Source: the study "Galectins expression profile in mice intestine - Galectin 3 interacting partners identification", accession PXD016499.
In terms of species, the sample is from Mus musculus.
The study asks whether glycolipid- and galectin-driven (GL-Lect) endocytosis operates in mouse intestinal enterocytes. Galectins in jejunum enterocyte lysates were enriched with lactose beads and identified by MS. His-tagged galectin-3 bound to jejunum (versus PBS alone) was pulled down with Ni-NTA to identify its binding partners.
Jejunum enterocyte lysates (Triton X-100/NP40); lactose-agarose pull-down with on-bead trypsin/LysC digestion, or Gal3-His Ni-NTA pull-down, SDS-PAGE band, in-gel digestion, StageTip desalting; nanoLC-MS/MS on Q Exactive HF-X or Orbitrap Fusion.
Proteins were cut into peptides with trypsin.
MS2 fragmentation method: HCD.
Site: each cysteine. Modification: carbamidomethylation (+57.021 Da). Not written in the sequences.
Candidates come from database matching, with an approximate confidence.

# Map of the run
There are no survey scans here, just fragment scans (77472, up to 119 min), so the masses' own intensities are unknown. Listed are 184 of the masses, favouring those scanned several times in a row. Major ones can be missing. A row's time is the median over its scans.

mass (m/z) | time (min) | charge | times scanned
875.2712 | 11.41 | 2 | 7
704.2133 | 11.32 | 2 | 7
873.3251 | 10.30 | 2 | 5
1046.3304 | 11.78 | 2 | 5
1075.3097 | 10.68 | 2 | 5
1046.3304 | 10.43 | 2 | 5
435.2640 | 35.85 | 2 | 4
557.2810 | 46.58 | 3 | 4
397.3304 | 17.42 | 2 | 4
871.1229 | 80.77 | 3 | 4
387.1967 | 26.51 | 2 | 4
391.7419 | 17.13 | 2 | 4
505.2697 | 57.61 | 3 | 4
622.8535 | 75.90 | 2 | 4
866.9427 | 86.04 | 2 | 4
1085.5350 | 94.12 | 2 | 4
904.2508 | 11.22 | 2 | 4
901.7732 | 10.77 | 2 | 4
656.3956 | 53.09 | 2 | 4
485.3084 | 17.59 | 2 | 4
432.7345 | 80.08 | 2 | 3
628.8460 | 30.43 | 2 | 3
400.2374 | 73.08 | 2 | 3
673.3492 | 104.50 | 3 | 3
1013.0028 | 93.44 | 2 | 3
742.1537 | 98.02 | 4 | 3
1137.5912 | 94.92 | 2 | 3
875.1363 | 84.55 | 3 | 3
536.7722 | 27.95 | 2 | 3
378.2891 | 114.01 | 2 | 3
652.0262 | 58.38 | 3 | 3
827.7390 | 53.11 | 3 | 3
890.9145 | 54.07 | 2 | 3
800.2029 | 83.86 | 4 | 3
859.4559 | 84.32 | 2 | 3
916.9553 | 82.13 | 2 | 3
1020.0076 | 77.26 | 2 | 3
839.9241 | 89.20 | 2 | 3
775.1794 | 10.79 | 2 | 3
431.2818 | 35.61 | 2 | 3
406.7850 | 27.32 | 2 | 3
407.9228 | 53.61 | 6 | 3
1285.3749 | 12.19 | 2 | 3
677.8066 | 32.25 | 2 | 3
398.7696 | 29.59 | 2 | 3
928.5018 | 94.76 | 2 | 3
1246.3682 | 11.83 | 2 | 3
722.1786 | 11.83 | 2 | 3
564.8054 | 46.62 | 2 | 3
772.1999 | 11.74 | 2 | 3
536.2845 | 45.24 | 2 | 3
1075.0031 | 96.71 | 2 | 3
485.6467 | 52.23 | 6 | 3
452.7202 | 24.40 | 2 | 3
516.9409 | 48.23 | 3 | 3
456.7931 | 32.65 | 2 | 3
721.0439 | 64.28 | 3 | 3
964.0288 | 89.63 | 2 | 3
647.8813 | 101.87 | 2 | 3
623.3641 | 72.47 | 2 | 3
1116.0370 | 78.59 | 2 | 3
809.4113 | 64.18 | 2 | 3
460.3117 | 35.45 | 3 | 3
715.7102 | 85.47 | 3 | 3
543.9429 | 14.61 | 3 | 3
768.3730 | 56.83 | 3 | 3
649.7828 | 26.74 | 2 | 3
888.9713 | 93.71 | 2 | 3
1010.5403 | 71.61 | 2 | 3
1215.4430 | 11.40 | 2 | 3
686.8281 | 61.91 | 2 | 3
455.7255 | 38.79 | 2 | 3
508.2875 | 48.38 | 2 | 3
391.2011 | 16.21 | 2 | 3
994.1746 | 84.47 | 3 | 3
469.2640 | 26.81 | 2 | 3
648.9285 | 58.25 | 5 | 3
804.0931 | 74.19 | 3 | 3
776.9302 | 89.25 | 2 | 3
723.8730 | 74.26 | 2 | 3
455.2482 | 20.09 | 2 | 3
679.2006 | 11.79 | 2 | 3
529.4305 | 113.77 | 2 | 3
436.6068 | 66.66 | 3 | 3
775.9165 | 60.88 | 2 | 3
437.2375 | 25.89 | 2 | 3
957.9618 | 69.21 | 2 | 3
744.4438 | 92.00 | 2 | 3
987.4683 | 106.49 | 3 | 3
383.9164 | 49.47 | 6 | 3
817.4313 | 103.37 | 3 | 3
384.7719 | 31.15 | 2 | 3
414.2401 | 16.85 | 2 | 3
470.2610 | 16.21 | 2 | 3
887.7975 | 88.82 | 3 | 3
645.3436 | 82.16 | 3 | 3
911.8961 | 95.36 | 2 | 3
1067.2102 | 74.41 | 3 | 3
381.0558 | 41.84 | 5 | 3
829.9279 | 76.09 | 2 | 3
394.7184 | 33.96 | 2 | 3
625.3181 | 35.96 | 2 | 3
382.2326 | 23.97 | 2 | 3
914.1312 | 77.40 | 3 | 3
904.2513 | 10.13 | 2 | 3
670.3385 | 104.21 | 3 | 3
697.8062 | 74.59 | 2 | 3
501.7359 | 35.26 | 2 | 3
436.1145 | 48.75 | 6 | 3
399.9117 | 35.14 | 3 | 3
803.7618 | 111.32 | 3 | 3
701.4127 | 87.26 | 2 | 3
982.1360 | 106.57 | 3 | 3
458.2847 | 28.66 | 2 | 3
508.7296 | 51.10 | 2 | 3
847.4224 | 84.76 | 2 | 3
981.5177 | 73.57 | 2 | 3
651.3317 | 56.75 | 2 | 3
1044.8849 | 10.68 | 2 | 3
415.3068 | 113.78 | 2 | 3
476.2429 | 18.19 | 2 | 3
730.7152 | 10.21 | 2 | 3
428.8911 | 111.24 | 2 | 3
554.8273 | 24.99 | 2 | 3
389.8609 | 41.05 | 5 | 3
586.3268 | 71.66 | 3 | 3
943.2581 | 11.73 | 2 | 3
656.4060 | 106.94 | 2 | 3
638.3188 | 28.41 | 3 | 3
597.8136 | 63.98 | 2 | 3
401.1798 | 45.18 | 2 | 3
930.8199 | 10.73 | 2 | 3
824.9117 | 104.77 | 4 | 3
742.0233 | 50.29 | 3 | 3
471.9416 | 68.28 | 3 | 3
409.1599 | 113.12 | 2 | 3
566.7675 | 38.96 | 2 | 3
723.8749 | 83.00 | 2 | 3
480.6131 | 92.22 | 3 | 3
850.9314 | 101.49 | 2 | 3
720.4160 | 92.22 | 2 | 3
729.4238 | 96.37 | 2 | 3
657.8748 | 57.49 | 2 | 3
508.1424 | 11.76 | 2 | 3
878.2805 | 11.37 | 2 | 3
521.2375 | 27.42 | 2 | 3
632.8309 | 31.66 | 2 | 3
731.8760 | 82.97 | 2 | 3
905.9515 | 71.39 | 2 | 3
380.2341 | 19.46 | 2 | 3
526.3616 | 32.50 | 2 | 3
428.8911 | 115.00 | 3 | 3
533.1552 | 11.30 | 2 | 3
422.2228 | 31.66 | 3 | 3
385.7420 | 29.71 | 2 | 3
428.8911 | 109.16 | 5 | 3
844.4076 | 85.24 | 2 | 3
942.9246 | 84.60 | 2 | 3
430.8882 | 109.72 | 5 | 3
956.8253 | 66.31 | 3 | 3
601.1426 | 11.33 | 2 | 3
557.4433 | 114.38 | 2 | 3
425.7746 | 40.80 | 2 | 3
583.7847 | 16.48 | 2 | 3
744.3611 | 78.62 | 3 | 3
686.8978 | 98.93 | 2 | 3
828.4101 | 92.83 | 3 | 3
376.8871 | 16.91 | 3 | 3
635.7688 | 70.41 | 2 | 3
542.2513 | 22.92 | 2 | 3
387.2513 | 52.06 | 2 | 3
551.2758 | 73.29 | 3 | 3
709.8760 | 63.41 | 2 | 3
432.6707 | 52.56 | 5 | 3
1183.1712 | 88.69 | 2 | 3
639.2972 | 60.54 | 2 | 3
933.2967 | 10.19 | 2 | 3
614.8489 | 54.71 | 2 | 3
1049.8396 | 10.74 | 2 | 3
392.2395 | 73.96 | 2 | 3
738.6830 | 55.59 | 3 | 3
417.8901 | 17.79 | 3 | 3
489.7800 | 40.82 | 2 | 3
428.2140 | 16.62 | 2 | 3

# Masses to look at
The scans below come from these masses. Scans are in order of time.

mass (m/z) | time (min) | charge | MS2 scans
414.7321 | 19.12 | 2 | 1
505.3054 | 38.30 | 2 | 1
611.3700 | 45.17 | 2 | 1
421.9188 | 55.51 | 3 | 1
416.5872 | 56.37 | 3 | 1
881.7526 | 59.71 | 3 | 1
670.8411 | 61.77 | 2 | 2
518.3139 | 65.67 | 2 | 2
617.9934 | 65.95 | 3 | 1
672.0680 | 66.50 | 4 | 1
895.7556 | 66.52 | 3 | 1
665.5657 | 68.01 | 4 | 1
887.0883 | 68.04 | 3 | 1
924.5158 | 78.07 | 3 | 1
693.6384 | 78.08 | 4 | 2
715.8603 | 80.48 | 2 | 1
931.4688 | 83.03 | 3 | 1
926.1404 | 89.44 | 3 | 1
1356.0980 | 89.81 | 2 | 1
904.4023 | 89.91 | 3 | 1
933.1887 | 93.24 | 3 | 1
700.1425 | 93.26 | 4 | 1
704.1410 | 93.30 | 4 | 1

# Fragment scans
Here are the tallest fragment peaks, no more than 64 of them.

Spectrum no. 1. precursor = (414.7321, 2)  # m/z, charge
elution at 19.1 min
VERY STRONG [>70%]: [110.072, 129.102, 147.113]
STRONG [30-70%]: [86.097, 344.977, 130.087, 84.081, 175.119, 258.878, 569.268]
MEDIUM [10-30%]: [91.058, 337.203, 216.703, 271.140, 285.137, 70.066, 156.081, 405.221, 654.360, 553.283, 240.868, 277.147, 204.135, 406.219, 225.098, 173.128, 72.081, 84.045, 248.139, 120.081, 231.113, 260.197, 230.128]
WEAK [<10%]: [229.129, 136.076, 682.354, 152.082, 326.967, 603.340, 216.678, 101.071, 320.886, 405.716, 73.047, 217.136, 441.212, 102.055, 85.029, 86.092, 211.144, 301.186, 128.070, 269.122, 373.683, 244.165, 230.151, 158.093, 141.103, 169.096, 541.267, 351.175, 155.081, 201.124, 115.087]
Annotated peaks: none
Leading candidate: none found

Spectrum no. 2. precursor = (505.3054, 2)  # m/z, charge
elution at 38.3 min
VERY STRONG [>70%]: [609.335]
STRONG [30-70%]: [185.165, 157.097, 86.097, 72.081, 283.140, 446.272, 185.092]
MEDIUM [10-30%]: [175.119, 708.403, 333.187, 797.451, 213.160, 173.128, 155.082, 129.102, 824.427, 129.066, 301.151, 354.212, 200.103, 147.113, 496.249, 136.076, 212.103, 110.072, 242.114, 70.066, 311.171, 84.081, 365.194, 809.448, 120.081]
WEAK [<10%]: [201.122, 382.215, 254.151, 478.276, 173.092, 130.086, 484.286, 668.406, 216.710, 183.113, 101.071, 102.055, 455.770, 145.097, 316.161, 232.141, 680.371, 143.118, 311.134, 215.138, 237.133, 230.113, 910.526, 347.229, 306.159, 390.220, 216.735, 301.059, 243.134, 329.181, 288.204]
Annotated peaks: 72.081 (imm(V)); 84.081 (imm(K-NH3)); 86.097 (imm(L/I)); 102.055 (imm(E)); 110.072 (imm(H)); 129.102 (y1-H2O); 130.086 (y1-NH3); 147.113 (y1); 185.165 (a2); 213.160 (b2); 347.229 (y3); 390.220 (y7-H2O++); 455.770 (y8++); 484.286 (y4); 668.406 (y6); 797.451 (y7); 910.526 (y8)
Leading candidate: VLEALHSIK
Confidence: confident, 99%

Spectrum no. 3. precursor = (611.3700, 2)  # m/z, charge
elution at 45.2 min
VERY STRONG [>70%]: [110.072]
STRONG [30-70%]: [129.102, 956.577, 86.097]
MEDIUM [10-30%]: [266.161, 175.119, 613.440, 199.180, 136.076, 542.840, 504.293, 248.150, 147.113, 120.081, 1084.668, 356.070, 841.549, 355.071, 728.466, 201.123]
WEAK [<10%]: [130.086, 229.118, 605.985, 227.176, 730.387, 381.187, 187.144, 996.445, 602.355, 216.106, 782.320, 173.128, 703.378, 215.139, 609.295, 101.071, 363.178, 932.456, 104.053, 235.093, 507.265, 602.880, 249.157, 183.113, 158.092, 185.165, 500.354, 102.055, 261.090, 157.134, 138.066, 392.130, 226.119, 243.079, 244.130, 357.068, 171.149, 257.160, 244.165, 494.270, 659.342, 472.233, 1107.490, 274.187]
Annotated peaks: 86.097 (imm(L/I)); 110.072 (imm(H)); 158.092 (y1-NH3); 175.119 (y1); 199.180 (int IL-CO); 201.123 (int DI-CO); 227.176 (int IL); 229.118 (int DI); 244.130 (int KD); 248.150 (b2-H2O); 257.160 (y2-NH3); 266.161 (b2); 274.187 (y2); 363.178 (b3-H2O); 381.187 (b3); 494.270 (b4); 500.354 (y4); 542.840 (y9++); 609.295 (b5); 613.440 (y5); 728.466 (y6); 841.549 (y7); 956.577 (y8); 1084.668 (y9)
Leading candidate: HKDIDILIVR
Confidence: confident, 99%

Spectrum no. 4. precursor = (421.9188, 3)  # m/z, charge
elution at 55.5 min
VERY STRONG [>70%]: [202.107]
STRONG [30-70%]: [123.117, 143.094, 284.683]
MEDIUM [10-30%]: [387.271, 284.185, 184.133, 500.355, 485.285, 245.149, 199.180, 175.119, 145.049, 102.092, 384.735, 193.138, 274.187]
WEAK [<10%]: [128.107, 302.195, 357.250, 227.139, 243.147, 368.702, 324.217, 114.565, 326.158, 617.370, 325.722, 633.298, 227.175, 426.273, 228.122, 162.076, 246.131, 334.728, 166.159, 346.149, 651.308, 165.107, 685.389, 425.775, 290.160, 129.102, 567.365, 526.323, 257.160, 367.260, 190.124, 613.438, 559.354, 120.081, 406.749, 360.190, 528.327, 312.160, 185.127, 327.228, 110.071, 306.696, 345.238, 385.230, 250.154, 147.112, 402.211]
Relative to scan 3, the neutral mass is about 42.01 Da heavier. The peaks in common include scan 3's y1, y2, y4 and y5. Shifted by that mass: that scan's b5 to 651.308.
Annotated peaks: 110.071 (imm(H)); 175.119 (y1); 257.160 (y2-NH3); 274.187 (y2); 290.160 (b2-H2O); 326.158 (b5++); 387.271 (y3); 500.355 (y4); 613.438 (y5); 633.298 (b5-H2O); 651.308 (b5)
Leading candidate: (ac)-HKDIDILIVR
Confidence: fairly confident, 85%

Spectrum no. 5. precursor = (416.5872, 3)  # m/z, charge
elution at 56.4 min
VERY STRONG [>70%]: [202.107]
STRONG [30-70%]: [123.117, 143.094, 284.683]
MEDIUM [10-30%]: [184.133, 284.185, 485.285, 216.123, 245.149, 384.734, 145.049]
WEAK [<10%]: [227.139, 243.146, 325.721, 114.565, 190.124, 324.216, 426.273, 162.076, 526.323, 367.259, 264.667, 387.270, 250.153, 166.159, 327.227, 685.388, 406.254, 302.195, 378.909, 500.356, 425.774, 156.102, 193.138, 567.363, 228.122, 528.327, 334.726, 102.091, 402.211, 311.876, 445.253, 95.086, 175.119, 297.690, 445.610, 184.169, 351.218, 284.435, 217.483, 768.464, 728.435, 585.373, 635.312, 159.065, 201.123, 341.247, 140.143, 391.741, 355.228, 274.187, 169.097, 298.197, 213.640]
Annotated peaks: 175.119 (y1); 274.187 (y2); 387.270 (y3); 500.356 (y4); 635.312 (b5)
Leading candidate: (+26)-HKDIDILIVR
Confidence: doubtful, 30%

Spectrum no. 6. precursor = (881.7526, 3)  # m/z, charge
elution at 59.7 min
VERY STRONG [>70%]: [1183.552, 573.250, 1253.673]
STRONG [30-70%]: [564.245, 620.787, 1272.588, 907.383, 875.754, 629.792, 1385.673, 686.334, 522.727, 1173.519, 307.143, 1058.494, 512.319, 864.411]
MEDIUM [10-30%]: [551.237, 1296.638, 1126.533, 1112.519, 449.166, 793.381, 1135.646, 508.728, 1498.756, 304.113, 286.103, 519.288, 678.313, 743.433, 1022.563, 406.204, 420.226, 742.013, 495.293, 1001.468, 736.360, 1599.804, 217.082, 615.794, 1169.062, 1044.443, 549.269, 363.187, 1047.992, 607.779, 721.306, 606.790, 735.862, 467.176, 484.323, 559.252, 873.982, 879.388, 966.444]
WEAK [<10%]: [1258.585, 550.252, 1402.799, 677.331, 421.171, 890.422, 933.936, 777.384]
Annotated peaks: 307.143 (y2); 420.226 (y3); 522.727 (b8++); 549.269 (y4); 564.245 (b9-H2O++); 573.250 (b9++); 620.787 (b10-H2O++); 629.792 (b10++); 677.331 (b11-H2O++); 678.313 (y5); 686.334 (b11++); 721.306 (b6); 735.862 (b12++); 736.360 (b12++ isotope); 777.384 (y6); 793.381 (b13++); 864.411 (y7); 875.754 (prec-H2O+++); 879.388 (a7); 890.422 (b15++); 907.383 (b7); 933.936 (b16++); 1001.468 (y8); 1044.443 (b8); 1047.992 (b18++); 1058.494 (y9); 1112.519 (b19++); 1169.062 (b20++); 1173.519 (y10); 1258.585 (b10); 1272.588 (y11); 1385.673 (y12); 1498.756 (y13); 1599.804 (y14)
Leading candidate: RCEAFGWHTIIVDGHSVEELCK
Confidence: confident, 99%

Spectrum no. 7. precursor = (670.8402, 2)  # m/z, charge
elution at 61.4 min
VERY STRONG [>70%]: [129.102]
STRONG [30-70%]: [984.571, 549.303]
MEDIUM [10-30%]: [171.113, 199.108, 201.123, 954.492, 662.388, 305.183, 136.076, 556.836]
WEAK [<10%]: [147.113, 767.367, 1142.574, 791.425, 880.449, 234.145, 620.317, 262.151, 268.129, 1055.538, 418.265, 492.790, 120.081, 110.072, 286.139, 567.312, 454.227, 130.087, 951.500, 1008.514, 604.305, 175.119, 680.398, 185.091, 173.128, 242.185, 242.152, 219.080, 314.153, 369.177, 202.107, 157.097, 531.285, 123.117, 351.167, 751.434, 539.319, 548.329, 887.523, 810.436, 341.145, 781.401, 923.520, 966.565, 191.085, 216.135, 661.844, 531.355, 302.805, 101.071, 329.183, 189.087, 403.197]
Annotated peaks: 120.081 (imm(F)); 129.102 (y1-H2O); 130.087 (y1-NH3); 136.076 (imm(Y)); 147.113 (y1); 171.113 (a2); 199.108 (b2); 268.129 (b3-H2O); 286.139 (b3); 305.183 (y3); 369.177 (b4-H2O); 403.197 (int PFGT); 549.303 (y5); 620.317 (y11++); 662.388 (y6); 791.425 (y7); 954.492 (y8); 1055.538 (y9); 1142.574 (y10)
Leading candidate: TPSTYELPFGTK
Confidence: confident, 99%
Likely co-fragmented peptide: DLKPENLLLASK, 2+, precursor 670.89. Ions: 234.145 (y2); 418.265 (y4); 810.436 (b7); 887.523 (y8); 923.520 (b8); 984.571 (y9)

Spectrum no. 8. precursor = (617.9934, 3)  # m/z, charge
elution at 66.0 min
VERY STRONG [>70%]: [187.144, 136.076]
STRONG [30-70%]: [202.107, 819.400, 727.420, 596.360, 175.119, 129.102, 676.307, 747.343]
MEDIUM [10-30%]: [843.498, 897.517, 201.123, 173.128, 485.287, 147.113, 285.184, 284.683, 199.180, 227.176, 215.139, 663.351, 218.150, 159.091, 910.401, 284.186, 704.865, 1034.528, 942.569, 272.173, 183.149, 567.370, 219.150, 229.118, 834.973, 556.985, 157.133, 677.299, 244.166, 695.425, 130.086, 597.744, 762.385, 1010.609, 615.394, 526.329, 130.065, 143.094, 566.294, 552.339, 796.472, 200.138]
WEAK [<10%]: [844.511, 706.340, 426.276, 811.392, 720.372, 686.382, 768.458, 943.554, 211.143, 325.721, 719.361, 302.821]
Annotated peaks: 129.102 (y1-H2O); 130.086 (y1-NH3); 136.076 (imm(Y)); 147.113 (y1); 615.394 (b5); 676.307 (y6); 747.343 (y7); 843.498 (b7); 910.401 (y8); 942.569 (b8)
Leading candidate: KYPLLLDVYAGPCSQK
Confidence: fairly confident, 90%

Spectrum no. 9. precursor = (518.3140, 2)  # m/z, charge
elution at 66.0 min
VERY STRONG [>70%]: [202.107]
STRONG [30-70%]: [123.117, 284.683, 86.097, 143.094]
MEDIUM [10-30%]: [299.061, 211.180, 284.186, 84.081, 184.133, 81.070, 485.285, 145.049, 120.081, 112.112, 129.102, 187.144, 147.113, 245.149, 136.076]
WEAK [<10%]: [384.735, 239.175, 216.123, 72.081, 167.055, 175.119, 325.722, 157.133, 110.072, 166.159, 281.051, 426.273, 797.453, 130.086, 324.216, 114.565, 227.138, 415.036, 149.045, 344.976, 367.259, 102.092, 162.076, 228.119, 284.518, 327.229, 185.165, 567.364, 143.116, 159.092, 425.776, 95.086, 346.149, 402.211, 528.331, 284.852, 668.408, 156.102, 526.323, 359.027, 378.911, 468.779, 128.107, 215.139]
Annotated peaks: none
Leading candidate: unidentified

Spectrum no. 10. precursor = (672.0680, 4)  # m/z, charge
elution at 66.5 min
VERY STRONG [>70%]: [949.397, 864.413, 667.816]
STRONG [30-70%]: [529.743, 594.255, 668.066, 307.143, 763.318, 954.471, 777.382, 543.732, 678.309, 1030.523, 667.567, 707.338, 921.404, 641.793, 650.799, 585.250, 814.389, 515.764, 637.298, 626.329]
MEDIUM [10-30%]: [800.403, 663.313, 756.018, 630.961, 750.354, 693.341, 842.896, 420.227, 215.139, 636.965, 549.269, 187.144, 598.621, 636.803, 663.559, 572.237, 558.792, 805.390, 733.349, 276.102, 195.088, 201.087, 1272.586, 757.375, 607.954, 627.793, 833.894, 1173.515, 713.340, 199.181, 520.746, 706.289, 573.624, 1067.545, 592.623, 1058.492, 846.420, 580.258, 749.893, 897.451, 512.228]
Annotated peaks: 187.144 (int TI-CO); 195.088 (int GH); 201.087 (int EA); 215.139 (int TI); 307.143 (y2); 420.227 (y3); 520.746 (y9-H2O++); 529.743 (y9++); 543.732 (b8++); 549.269 (y4); 585.250 (b9-H2O++); 594.255 (b9++); 607.954 (b15+++); 627.793 (y11-H2O++); 636.803 (y11++); 636.965 (b16+++); 637.298 (b16+++ isotope); 641.793 (b10-H2O++); 650.799 (b10++); 667.567 (prec-H2O++++); 667.816 (prec-NH3++++); 668.066 (prec-NH3++++ isotope); 678.309 (y5); 693.341 (y12++); 706.289 (b5); 707.338 (b11++); 756.018 (b19+++); 763.318 (b6); 777.382 (y6); 800.403 (y14++); 805.390 (b13-H2O++); 814.389 (b13++); 833.894 (b14-H2O++); 842.896 (b14++); 864.413 (y7); 921.404 (a7); 949.397 (b7); 1058.492 (y9); 1173.515 (y10); 1272.586 (y11)
Leading candidate: (ac)-RCEAFGWHTIIVDGHSVEELCK
Confidence: tentative, 45%

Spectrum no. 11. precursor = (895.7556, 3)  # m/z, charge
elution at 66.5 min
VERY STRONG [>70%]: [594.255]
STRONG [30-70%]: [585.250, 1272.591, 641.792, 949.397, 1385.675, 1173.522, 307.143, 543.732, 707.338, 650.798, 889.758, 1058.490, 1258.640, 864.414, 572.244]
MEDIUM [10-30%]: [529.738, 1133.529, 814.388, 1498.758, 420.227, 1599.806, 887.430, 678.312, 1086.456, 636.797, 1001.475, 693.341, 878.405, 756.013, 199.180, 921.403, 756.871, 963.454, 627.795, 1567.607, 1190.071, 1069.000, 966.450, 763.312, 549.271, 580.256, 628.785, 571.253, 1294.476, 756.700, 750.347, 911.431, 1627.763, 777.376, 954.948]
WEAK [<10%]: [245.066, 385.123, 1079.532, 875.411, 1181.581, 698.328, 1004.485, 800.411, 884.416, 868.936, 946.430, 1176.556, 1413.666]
Annotated peaks: none
Leading candidate: no reliable match

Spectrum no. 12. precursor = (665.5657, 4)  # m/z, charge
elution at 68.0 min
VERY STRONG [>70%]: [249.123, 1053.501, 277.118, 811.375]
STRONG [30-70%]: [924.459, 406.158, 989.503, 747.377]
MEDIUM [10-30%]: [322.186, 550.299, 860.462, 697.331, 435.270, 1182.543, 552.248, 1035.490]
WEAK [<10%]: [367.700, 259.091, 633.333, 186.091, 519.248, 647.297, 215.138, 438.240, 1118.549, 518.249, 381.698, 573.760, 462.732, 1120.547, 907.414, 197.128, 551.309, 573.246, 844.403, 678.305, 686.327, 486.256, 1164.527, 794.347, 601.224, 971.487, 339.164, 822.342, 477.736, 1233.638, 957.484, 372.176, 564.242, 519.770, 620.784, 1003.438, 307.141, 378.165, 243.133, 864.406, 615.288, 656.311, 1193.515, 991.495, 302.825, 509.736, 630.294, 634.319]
Annotated peaks: none
Leading candidate: no reliable match

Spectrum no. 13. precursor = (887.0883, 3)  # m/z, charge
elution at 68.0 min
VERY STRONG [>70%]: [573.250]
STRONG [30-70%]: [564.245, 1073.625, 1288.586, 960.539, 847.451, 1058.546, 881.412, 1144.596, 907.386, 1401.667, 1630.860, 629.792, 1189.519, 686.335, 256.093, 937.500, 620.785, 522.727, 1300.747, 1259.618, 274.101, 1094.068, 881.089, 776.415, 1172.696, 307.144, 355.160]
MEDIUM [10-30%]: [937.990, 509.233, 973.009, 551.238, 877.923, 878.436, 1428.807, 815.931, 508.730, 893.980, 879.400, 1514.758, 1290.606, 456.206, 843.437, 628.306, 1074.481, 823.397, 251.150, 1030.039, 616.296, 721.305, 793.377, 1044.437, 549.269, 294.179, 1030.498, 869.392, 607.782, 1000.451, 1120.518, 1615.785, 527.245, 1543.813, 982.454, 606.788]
Relative to scan 6, the neutral mass is about 16.01 Da heavier. Shared peaks include that scan's b8, b8++, b9++, b10++, b11++, b13++, y2 and y4. Shifted by that mass, divided by the ion's charge: that scan's b19++ to 1120.518, y9 to 1074.481, y10 to 1189.519, y11 to 1288.586, y12 to 1401.667.
Annotated peaks: 307.144 (y2); 509.233 (y8++); 522.727 (b8++); 549.269 (y4); 564.245 (b9-H2O++); 573.250 (b9++); 620.785 (b10-H2O++); 629.792 (b10++); 686.335 (b11++); 721.305 (b6); 793.377 (b13++); 881.089 (prec-H2O+++); 881.412 (prec-NH3+++); 907.386 (b7); 982.454 (b17-H2O++); 1000.451 (y8-NH3); 1044.437 (b8); 1074.481 (y9); 1120.518 (b19++); 1189.519 (y10); 1288.586 (y11); 1401.667 (y12); 1514.758 (y13); 1615.785 (y14)
Leading candidate: RCEAFGWHTIIVDGH(ox)SVEELCK
Confidence: leaning, 70%

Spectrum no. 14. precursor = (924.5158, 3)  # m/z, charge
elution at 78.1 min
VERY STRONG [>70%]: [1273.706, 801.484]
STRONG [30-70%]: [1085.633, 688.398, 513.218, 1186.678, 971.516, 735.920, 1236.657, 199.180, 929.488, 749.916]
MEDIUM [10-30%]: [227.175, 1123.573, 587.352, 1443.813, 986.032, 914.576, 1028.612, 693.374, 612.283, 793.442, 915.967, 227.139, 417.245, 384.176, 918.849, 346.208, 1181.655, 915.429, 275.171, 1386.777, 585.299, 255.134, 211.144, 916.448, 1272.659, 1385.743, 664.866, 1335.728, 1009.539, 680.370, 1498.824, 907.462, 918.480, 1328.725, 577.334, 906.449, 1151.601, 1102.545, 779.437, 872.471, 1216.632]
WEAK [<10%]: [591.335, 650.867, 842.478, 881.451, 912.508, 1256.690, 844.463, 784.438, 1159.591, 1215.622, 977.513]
Annotated peaks: 199.180 (a2); 211.144 (int PL); 227.175 (b2); 275.171 (y3); 346.208 (y4); 417.245 (y5); 587.352 (y7); 591.335 (b10++); 664.866 (b11++); 688.398 (y8); 693.374 (b12++); 749.916 (b13++); 784.438 (b14-H2O++); 793.442 (b14++); 801.484 (y9); 842.478 (b7); 872.471 (b16++); 914.576 (y10); 918.849 (prec-NH3+++); 929.488 (b17++); 971.516 (b8); 977.513 (b18-NH3++); 986.032 (b18++); 1028.612 (y11); 1085.633 (y12); 1181.655 (b10); 1186.678 (y13); 1256.690 (y14-NH3); 1273.706 (y14); 1328.725 (b11); 1385.743 (b12); 1443.813 (y16); 1498.824 (b13)
Leading candidate: ILESDRKEPLFGISTGNIITGLAAGAK
Confidence: confident, 99%

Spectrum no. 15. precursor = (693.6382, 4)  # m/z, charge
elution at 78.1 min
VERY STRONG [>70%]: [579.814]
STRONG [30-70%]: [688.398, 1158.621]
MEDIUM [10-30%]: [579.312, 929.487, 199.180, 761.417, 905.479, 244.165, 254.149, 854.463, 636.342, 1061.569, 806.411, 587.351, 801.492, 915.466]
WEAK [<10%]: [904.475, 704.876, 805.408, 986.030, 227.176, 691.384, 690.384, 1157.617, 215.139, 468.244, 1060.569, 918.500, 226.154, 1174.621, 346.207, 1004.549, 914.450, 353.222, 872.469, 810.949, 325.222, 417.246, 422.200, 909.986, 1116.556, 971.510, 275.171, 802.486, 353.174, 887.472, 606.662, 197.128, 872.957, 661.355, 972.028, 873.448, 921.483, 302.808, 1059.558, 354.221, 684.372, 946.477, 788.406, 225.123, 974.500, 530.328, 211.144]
The same neutral mass as scan 14, in a different charge state and at about the same time. Recurring here: that scan's b16++, b17++, b18++, y3, y4, y5, y7 and y8.
Annotated peaks: 199.180 (a2); 227.176 (b2); 275.171 (y3); 346.207 (y4); 417.246 (y5); 530.328 (y6); 587.351 (y7); 684.372 (b12-H2O++); 688.398 (y8); 872.469 (b16++); 929.487 (b17++); 971.510 (b8); 986.030 (b18++)
Leading candidate: ILESDRKEPLFGISTGNIITGLAAGAK
Confidence: fairly confident, 90%
Likely co-fragmented peptide: IIPGVVDGEFLPK, 2+, precursor 692.40. Ions: 244.165 (y2); 690.384 (y6); 805.408 (y7); 904.475 (y8); 1060.569 (y10); 1157.617 (y11)

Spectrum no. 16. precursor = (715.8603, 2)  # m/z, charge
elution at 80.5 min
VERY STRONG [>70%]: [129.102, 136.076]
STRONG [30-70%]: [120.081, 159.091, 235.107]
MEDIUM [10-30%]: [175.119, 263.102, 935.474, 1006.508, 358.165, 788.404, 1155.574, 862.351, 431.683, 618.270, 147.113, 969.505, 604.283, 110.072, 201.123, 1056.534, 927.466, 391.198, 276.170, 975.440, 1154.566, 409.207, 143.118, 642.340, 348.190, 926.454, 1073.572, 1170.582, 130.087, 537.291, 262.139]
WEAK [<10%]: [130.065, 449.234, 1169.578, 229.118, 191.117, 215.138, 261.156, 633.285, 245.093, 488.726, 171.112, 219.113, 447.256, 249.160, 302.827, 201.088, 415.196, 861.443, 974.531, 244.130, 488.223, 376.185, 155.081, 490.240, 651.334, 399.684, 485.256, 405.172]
Annotated peaks: 120.081 (imm(F)); 129.102 (y1-H2O); 130.087 (y1-NH3); 147.113 (y1); 244.130 (y2-H2O); 262.139 (y2); 276.170 (b2); 391.198 (b3); 409.207 (y3); 651.334 (y5); 1169.578 (b9); 1170.582 (b9 isotope)
Leading candidate: FKDIFQ(deam)EIFDK
Confidence: leaning, 70%
Lower-ranked matches: FKDIFQEIFDK picked at isotope +1 (doubtful, 10%)
The extra dalton could be deamidation or an isotope peak.

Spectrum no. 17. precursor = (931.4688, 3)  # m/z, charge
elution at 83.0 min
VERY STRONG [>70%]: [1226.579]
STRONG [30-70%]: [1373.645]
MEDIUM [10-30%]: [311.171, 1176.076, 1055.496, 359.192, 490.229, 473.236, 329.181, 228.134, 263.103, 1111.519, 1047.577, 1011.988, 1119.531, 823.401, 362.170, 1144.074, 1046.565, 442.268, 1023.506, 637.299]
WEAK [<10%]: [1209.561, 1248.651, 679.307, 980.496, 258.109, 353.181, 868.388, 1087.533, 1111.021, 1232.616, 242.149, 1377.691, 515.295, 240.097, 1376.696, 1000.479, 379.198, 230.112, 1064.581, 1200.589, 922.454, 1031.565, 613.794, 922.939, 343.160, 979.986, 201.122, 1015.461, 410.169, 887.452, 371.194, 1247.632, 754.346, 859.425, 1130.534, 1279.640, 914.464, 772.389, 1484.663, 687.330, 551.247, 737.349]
Annotated peaks: 201.122 (b2); 311.171 (b3-H2O); 329.181 (b3); 353.181 (int IQE-H2O); 371.194 (int IQE); 442.268 (b4); 551.247 (y4); 679.307 (y5); 887.452 (y7-H2O); 979.986 (y16-CH4SO++); 980.496 (y16-CH4SO++ isotope); 1011.988 (y16++); 1023.506 (y17-CH4SO++); 1055.496 (y17++); 1087.533 (y18-CH4SO++); 1111.021 (y18-NH3++); 1111.519 (y18-NH3++ isotope); 1119.531 (y18++); 1144.074 (y19-CH4SO++); 1176.076 (y19++); 1232.616 (y20++)
Leading candidate: VTQILQSPAFREDLECLIQEQM(ox)K
Confidence: fairly confident, 90%
Likely co-fragmented peptide: FDVQFPENNWINPDK, 2+, precursor 931.94. Ions: 263.103 (b2); 359.192 (y3); 362.170 (b3); 473.236 (y4); 490.229 (b4); 637.299 (b5); 1000.479 (y8); 1226.579 (y10); 1373.645 (y11)

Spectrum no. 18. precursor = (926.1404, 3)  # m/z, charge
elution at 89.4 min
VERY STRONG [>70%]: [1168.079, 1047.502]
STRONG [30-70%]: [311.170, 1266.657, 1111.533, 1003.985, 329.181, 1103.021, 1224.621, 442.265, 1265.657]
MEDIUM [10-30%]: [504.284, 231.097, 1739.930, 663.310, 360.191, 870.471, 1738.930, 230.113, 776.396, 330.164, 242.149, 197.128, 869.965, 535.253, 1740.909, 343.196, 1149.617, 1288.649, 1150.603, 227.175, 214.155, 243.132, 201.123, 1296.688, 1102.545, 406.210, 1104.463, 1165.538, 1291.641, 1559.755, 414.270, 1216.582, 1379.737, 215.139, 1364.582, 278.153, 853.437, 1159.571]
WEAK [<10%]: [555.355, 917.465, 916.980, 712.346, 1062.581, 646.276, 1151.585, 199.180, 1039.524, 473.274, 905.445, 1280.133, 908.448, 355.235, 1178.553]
Compared with scan 17, the neutral mass is about 15.99 Da lighter. Shared peaks include that scan's b2, b3 and b4. Moved by the same mass, divided by the ion's charge: that scan's y4 to 535.253, y5 to 663.310, y16++ to 1003.985, y17++ to 1047.502, y18++ to 1111.533.
Annotated peaks: 199.180 (int IL-CO); 201.123 (b2); 214.155 (int QI-CO); 227.175 (int IL); 230.113 (int TQ); 242.149 (int QI); 278.153 (y2); 311.170 (b3-H2O); 329.181 (b3); 343.196 (int TQI); 355.235 (int QIL); 406.210 (y3); 414.270 (a4); 442.265 (b4); 535.253 (y4); 555.355 (b5); 663.310 (y5); 776.396 (y6); 1003.985 (y16++); 1047.502 (y17++); 1103.021 (y18-NH3++); 1111.533 (y18++); 1159.571 (y19-NH3++); 1168.079 (y19++); 1178.553 (y9); 1224.621 (y20++); 1280.133 (y21-NH3++); 1288.649 (y21++); 1291.641 (y10)
Leading candidate: VTQILQSPAFREDLECLIQEQMK
Confidence: confident, 99%
Likely co-fragmented peptide: ELLAQFSSGSLTLPM(ox)LK, 2+, precursor 926.00. Ions: 243.132 (b2); 504.284 (y4); 1062.581 (y10); 1149.617 (y11); 1296.688 (y12)

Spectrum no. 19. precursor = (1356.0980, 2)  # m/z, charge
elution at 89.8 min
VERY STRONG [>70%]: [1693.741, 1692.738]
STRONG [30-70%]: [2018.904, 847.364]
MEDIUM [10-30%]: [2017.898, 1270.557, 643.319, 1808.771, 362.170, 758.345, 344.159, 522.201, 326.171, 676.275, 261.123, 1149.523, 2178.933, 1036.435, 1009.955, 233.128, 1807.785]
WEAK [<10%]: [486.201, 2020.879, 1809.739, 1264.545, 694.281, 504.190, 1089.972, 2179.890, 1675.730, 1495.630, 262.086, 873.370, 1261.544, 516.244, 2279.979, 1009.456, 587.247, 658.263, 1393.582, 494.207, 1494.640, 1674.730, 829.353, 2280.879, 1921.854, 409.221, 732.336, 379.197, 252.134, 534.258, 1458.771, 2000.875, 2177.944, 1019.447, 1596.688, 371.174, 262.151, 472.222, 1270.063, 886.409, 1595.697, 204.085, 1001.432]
Annotated peaks: 252.134 (b3-H2O); 262.151 (y2); 326.171 (int PLD); 344.159 (int TPY-H2O); 362.170 (int TPY); 371.174 (int CPL); 409.221 (y3); 472.222 (int TCPL); 486.201 (int CPLD); 516.244 (b5-H2O); 522.201 (int PYTC); 534.258 (b5); 643.319 (y5); 676.275 (b6-H2O); 694.281 (b6); 732.336 (int PYTCPL); 758.345 (y6); 873.370 (y7); 886.409 (b8-H2O); 1001.432 (b9-H2O); 1009.456 (y17++); 1009.955 (y17++ isotope); 1019.447 (b9); 1036.435 (y8); 1149.523 (y9); 1261.544 (y21-NH3++); 1264.545 (y10); 1270.063 (y21++); 1393.582 (y11); 1494.640 (y12); 1595.697 (y13); 1596.688 (y13 isotope); 1674.730 (y14-H2O); 1675.730 (b15); 1692.738 (y14); 1693.741 (y14 isotope); 1807.785 (y15); 2000.875 (y17-NH3); 2017.898 (y17); 2018.904 (y17 isotope); 2177.944 (y18)
Leading candidate: ATPYTCPLDPTTEDIYDDSFFSR
Confidence: confident, 99%

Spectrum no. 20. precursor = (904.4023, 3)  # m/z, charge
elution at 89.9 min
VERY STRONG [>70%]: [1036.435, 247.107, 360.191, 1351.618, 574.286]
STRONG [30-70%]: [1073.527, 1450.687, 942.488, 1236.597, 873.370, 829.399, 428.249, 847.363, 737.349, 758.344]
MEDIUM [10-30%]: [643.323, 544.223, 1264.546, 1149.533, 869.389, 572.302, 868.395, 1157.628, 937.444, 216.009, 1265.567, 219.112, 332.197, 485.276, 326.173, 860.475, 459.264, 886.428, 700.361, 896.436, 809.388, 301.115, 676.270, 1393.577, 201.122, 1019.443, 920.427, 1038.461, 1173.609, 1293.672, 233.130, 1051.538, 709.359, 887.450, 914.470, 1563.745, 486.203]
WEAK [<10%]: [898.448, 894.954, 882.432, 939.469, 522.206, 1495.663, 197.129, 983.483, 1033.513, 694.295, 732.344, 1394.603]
Same neutral mass as scan 19, at another charge and at about the same time. The peaks in common include scan 19's b9, y5, y6, y7, y8, y9, y10 and y11.
Annotated peaks: 326.173 (int PLD); 486.203 (int CPLD); 544.223 (int PTTED); 643.323 (y5); 676.270 (b6-H2O); 694.295 (b6); 758.344 (y6); 873.370 (y7); 886.428 (b8-H2O); 1019.443 (b9); 1036.435 (y8); 1149.533 (y9); 1264.546 (y10); 1393.577 (y11)
Leading candidate: ATPYTCPLDPTTEDIYDDSFFSR
Confidence: fairly confident, 90%

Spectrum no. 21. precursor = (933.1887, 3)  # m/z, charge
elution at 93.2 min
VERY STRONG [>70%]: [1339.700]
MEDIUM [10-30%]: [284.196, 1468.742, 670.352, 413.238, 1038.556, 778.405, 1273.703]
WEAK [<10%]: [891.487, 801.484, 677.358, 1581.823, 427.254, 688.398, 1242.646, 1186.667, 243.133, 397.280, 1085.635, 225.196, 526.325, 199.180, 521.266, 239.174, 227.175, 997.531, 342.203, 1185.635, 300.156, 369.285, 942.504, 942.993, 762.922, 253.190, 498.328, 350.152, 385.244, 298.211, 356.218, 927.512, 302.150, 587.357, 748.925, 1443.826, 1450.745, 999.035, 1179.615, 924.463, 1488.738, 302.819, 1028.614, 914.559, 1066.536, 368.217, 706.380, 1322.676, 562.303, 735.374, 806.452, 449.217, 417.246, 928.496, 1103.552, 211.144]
Annotated peaks: 225.196 (a2); 253.190 (b2); 417.246 (y5); 587.357 (y7); 688.398 (y8); 706.380 (b12++); 762.922 (b13++); 801.484 (y9); 806.452 (b14++); 914.559 (y10); 927.512 (prec-NH3+++); 942.504 (b17++); 997.531 (b8); 999.035 (b18++); 1028.614 (y11); 1085.635 (y12); 1186.667 (y13); 1273.703 (y14); 1443.826 (y16)
Leading candidate: (+26)-ILESDRKEPLFGISTGNIITGLAAGAK
Confidence: doubtful, 30%

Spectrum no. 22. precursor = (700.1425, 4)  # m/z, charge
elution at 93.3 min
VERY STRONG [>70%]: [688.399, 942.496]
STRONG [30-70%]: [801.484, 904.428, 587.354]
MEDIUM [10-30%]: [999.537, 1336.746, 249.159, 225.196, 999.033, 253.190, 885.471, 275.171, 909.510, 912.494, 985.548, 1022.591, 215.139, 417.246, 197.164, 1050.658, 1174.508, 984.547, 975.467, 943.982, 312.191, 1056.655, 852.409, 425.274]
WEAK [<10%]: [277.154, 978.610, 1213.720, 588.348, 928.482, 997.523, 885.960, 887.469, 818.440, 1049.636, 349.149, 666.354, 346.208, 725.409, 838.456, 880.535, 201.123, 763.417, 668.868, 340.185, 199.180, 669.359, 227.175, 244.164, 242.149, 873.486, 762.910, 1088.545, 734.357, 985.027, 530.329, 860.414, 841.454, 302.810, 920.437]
Annotated peaks: 199.180 (int II-CO); 201.123 (y2-NH3); 215.139 (int IT); 225.196 (a2); 227.175 (int II); 242.149 (int GLA); 253.190 (b2); 275.171 (y3); 340.185 (int EPL); 346.208 (y4); 417.246 (y5); 530.329 (y6); 587.354 (y7); 666.354 (b18+++); 668.868 (b11-H2O++); 669.359 (b11-NH3++); 688.399 (y8); 762.910 (b13++); 763.417 (b13++ isotope); 801.484 (y9); 885.471 (b16++); 942.496 (b17++); 997.523 (b8); 999.033 (b18++); 999.537 (b18++ isotope); 1336.746 (b11-H2O)
Leading candidate: (+26)-ILESDRKEPLFGISTGNIITGLAAGAK
Confidence: doubtful, 35%

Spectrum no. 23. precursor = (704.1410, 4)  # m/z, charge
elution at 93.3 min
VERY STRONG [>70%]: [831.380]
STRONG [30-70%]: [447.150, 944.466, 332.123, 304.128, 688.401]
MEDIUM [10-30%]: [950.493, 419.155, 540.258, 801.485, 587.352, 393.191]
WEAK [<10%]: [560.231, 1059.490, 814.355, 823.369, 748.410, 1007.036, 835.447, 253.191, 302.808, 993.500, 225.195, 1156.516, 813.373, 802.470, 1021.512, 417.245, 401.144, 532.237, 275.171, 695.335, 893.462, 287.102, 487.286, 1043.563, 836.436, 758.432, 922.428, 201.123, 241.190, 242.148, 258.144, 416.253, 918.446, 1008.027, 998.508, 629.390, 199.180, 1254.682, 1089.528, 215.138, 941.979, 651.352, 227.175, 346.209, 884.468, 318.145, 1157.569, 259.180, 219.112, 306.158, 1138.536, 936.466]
Annotated peaks: 201.123 (y2-NH3); 241.190 (a2); 258.144 (y3-NH3); 275.171 (y3); 346.209 (y4); 417.245 (y5); 587.352 (y7); 688.401 (y8); 801.485 (y9); 893.462 (b16++); 941.979 (b17-NH3++); 950.493 (b17++); 1007.036 (b18++)
Leading candidate: (ac)-ILESDRKEPLFGISTGNIITGLAAGAK
Confidence: tentative, 40%

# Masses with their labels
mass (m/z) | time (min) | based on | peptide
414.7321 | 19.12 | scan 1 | unknown
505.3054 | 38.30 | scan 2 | VLEALHSIK
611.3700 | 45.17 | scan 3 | HKDIDILIVR
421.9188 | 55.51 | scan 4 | (ac)-HKDIDILIVR
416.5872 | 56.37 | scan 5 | (+26)-HKDIDILIVR (only a guess)
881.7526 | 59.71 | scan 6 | RCEAFGWHTIIVDGHSVEELCK
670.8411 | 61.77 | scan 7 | TPSTYELPFGTK
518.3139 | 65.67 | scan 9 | unknown
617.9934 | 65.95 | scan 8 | KYPLLLDVYAGPCSQK
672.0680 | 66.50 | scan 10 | (ac)-RCEAFGWHTIIVDGHSVEELCK (only a guess)
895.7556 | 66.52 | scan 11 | unknown
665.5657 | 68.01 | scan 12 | unknown
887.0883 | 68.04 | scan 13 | RCEAFGWHTIIVDGH(ox)SVEELCK (uncertain)
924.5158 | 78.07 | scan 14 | ILESDRKEPLFGISTGNIITGLAAGAK
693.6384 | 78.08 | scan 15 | ILESDRKEPLFGISTGNIITGLAAGAK
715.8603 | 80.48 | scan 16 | FKDIFQ(deam)EIFDK (uncertain)
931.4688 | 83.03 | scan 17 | VTQILQSPAFREDLECLIQEQM(ox)K
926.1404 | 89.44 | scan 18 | VTQILQSPAFREDLECLIQEQMK
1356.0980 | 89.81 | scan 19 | ATPYTCPLDPTTEDIYDDSFFSR
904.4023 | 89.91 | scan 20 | ATPYTCPLDPTTEDIYDDSFFSR
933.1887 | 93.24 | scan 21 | (+26)-ILESDRKEPLFGISTGNIITGLAAGAK (only a guess)
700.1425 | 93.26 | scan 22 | (+26)-ILESDRKEPLFGISTGNIITGLAAGAK (only a guess)
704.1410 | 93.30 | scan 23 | (ac)-ILESDRKEPLFGISTGNIITGLAAGAK (only a guess)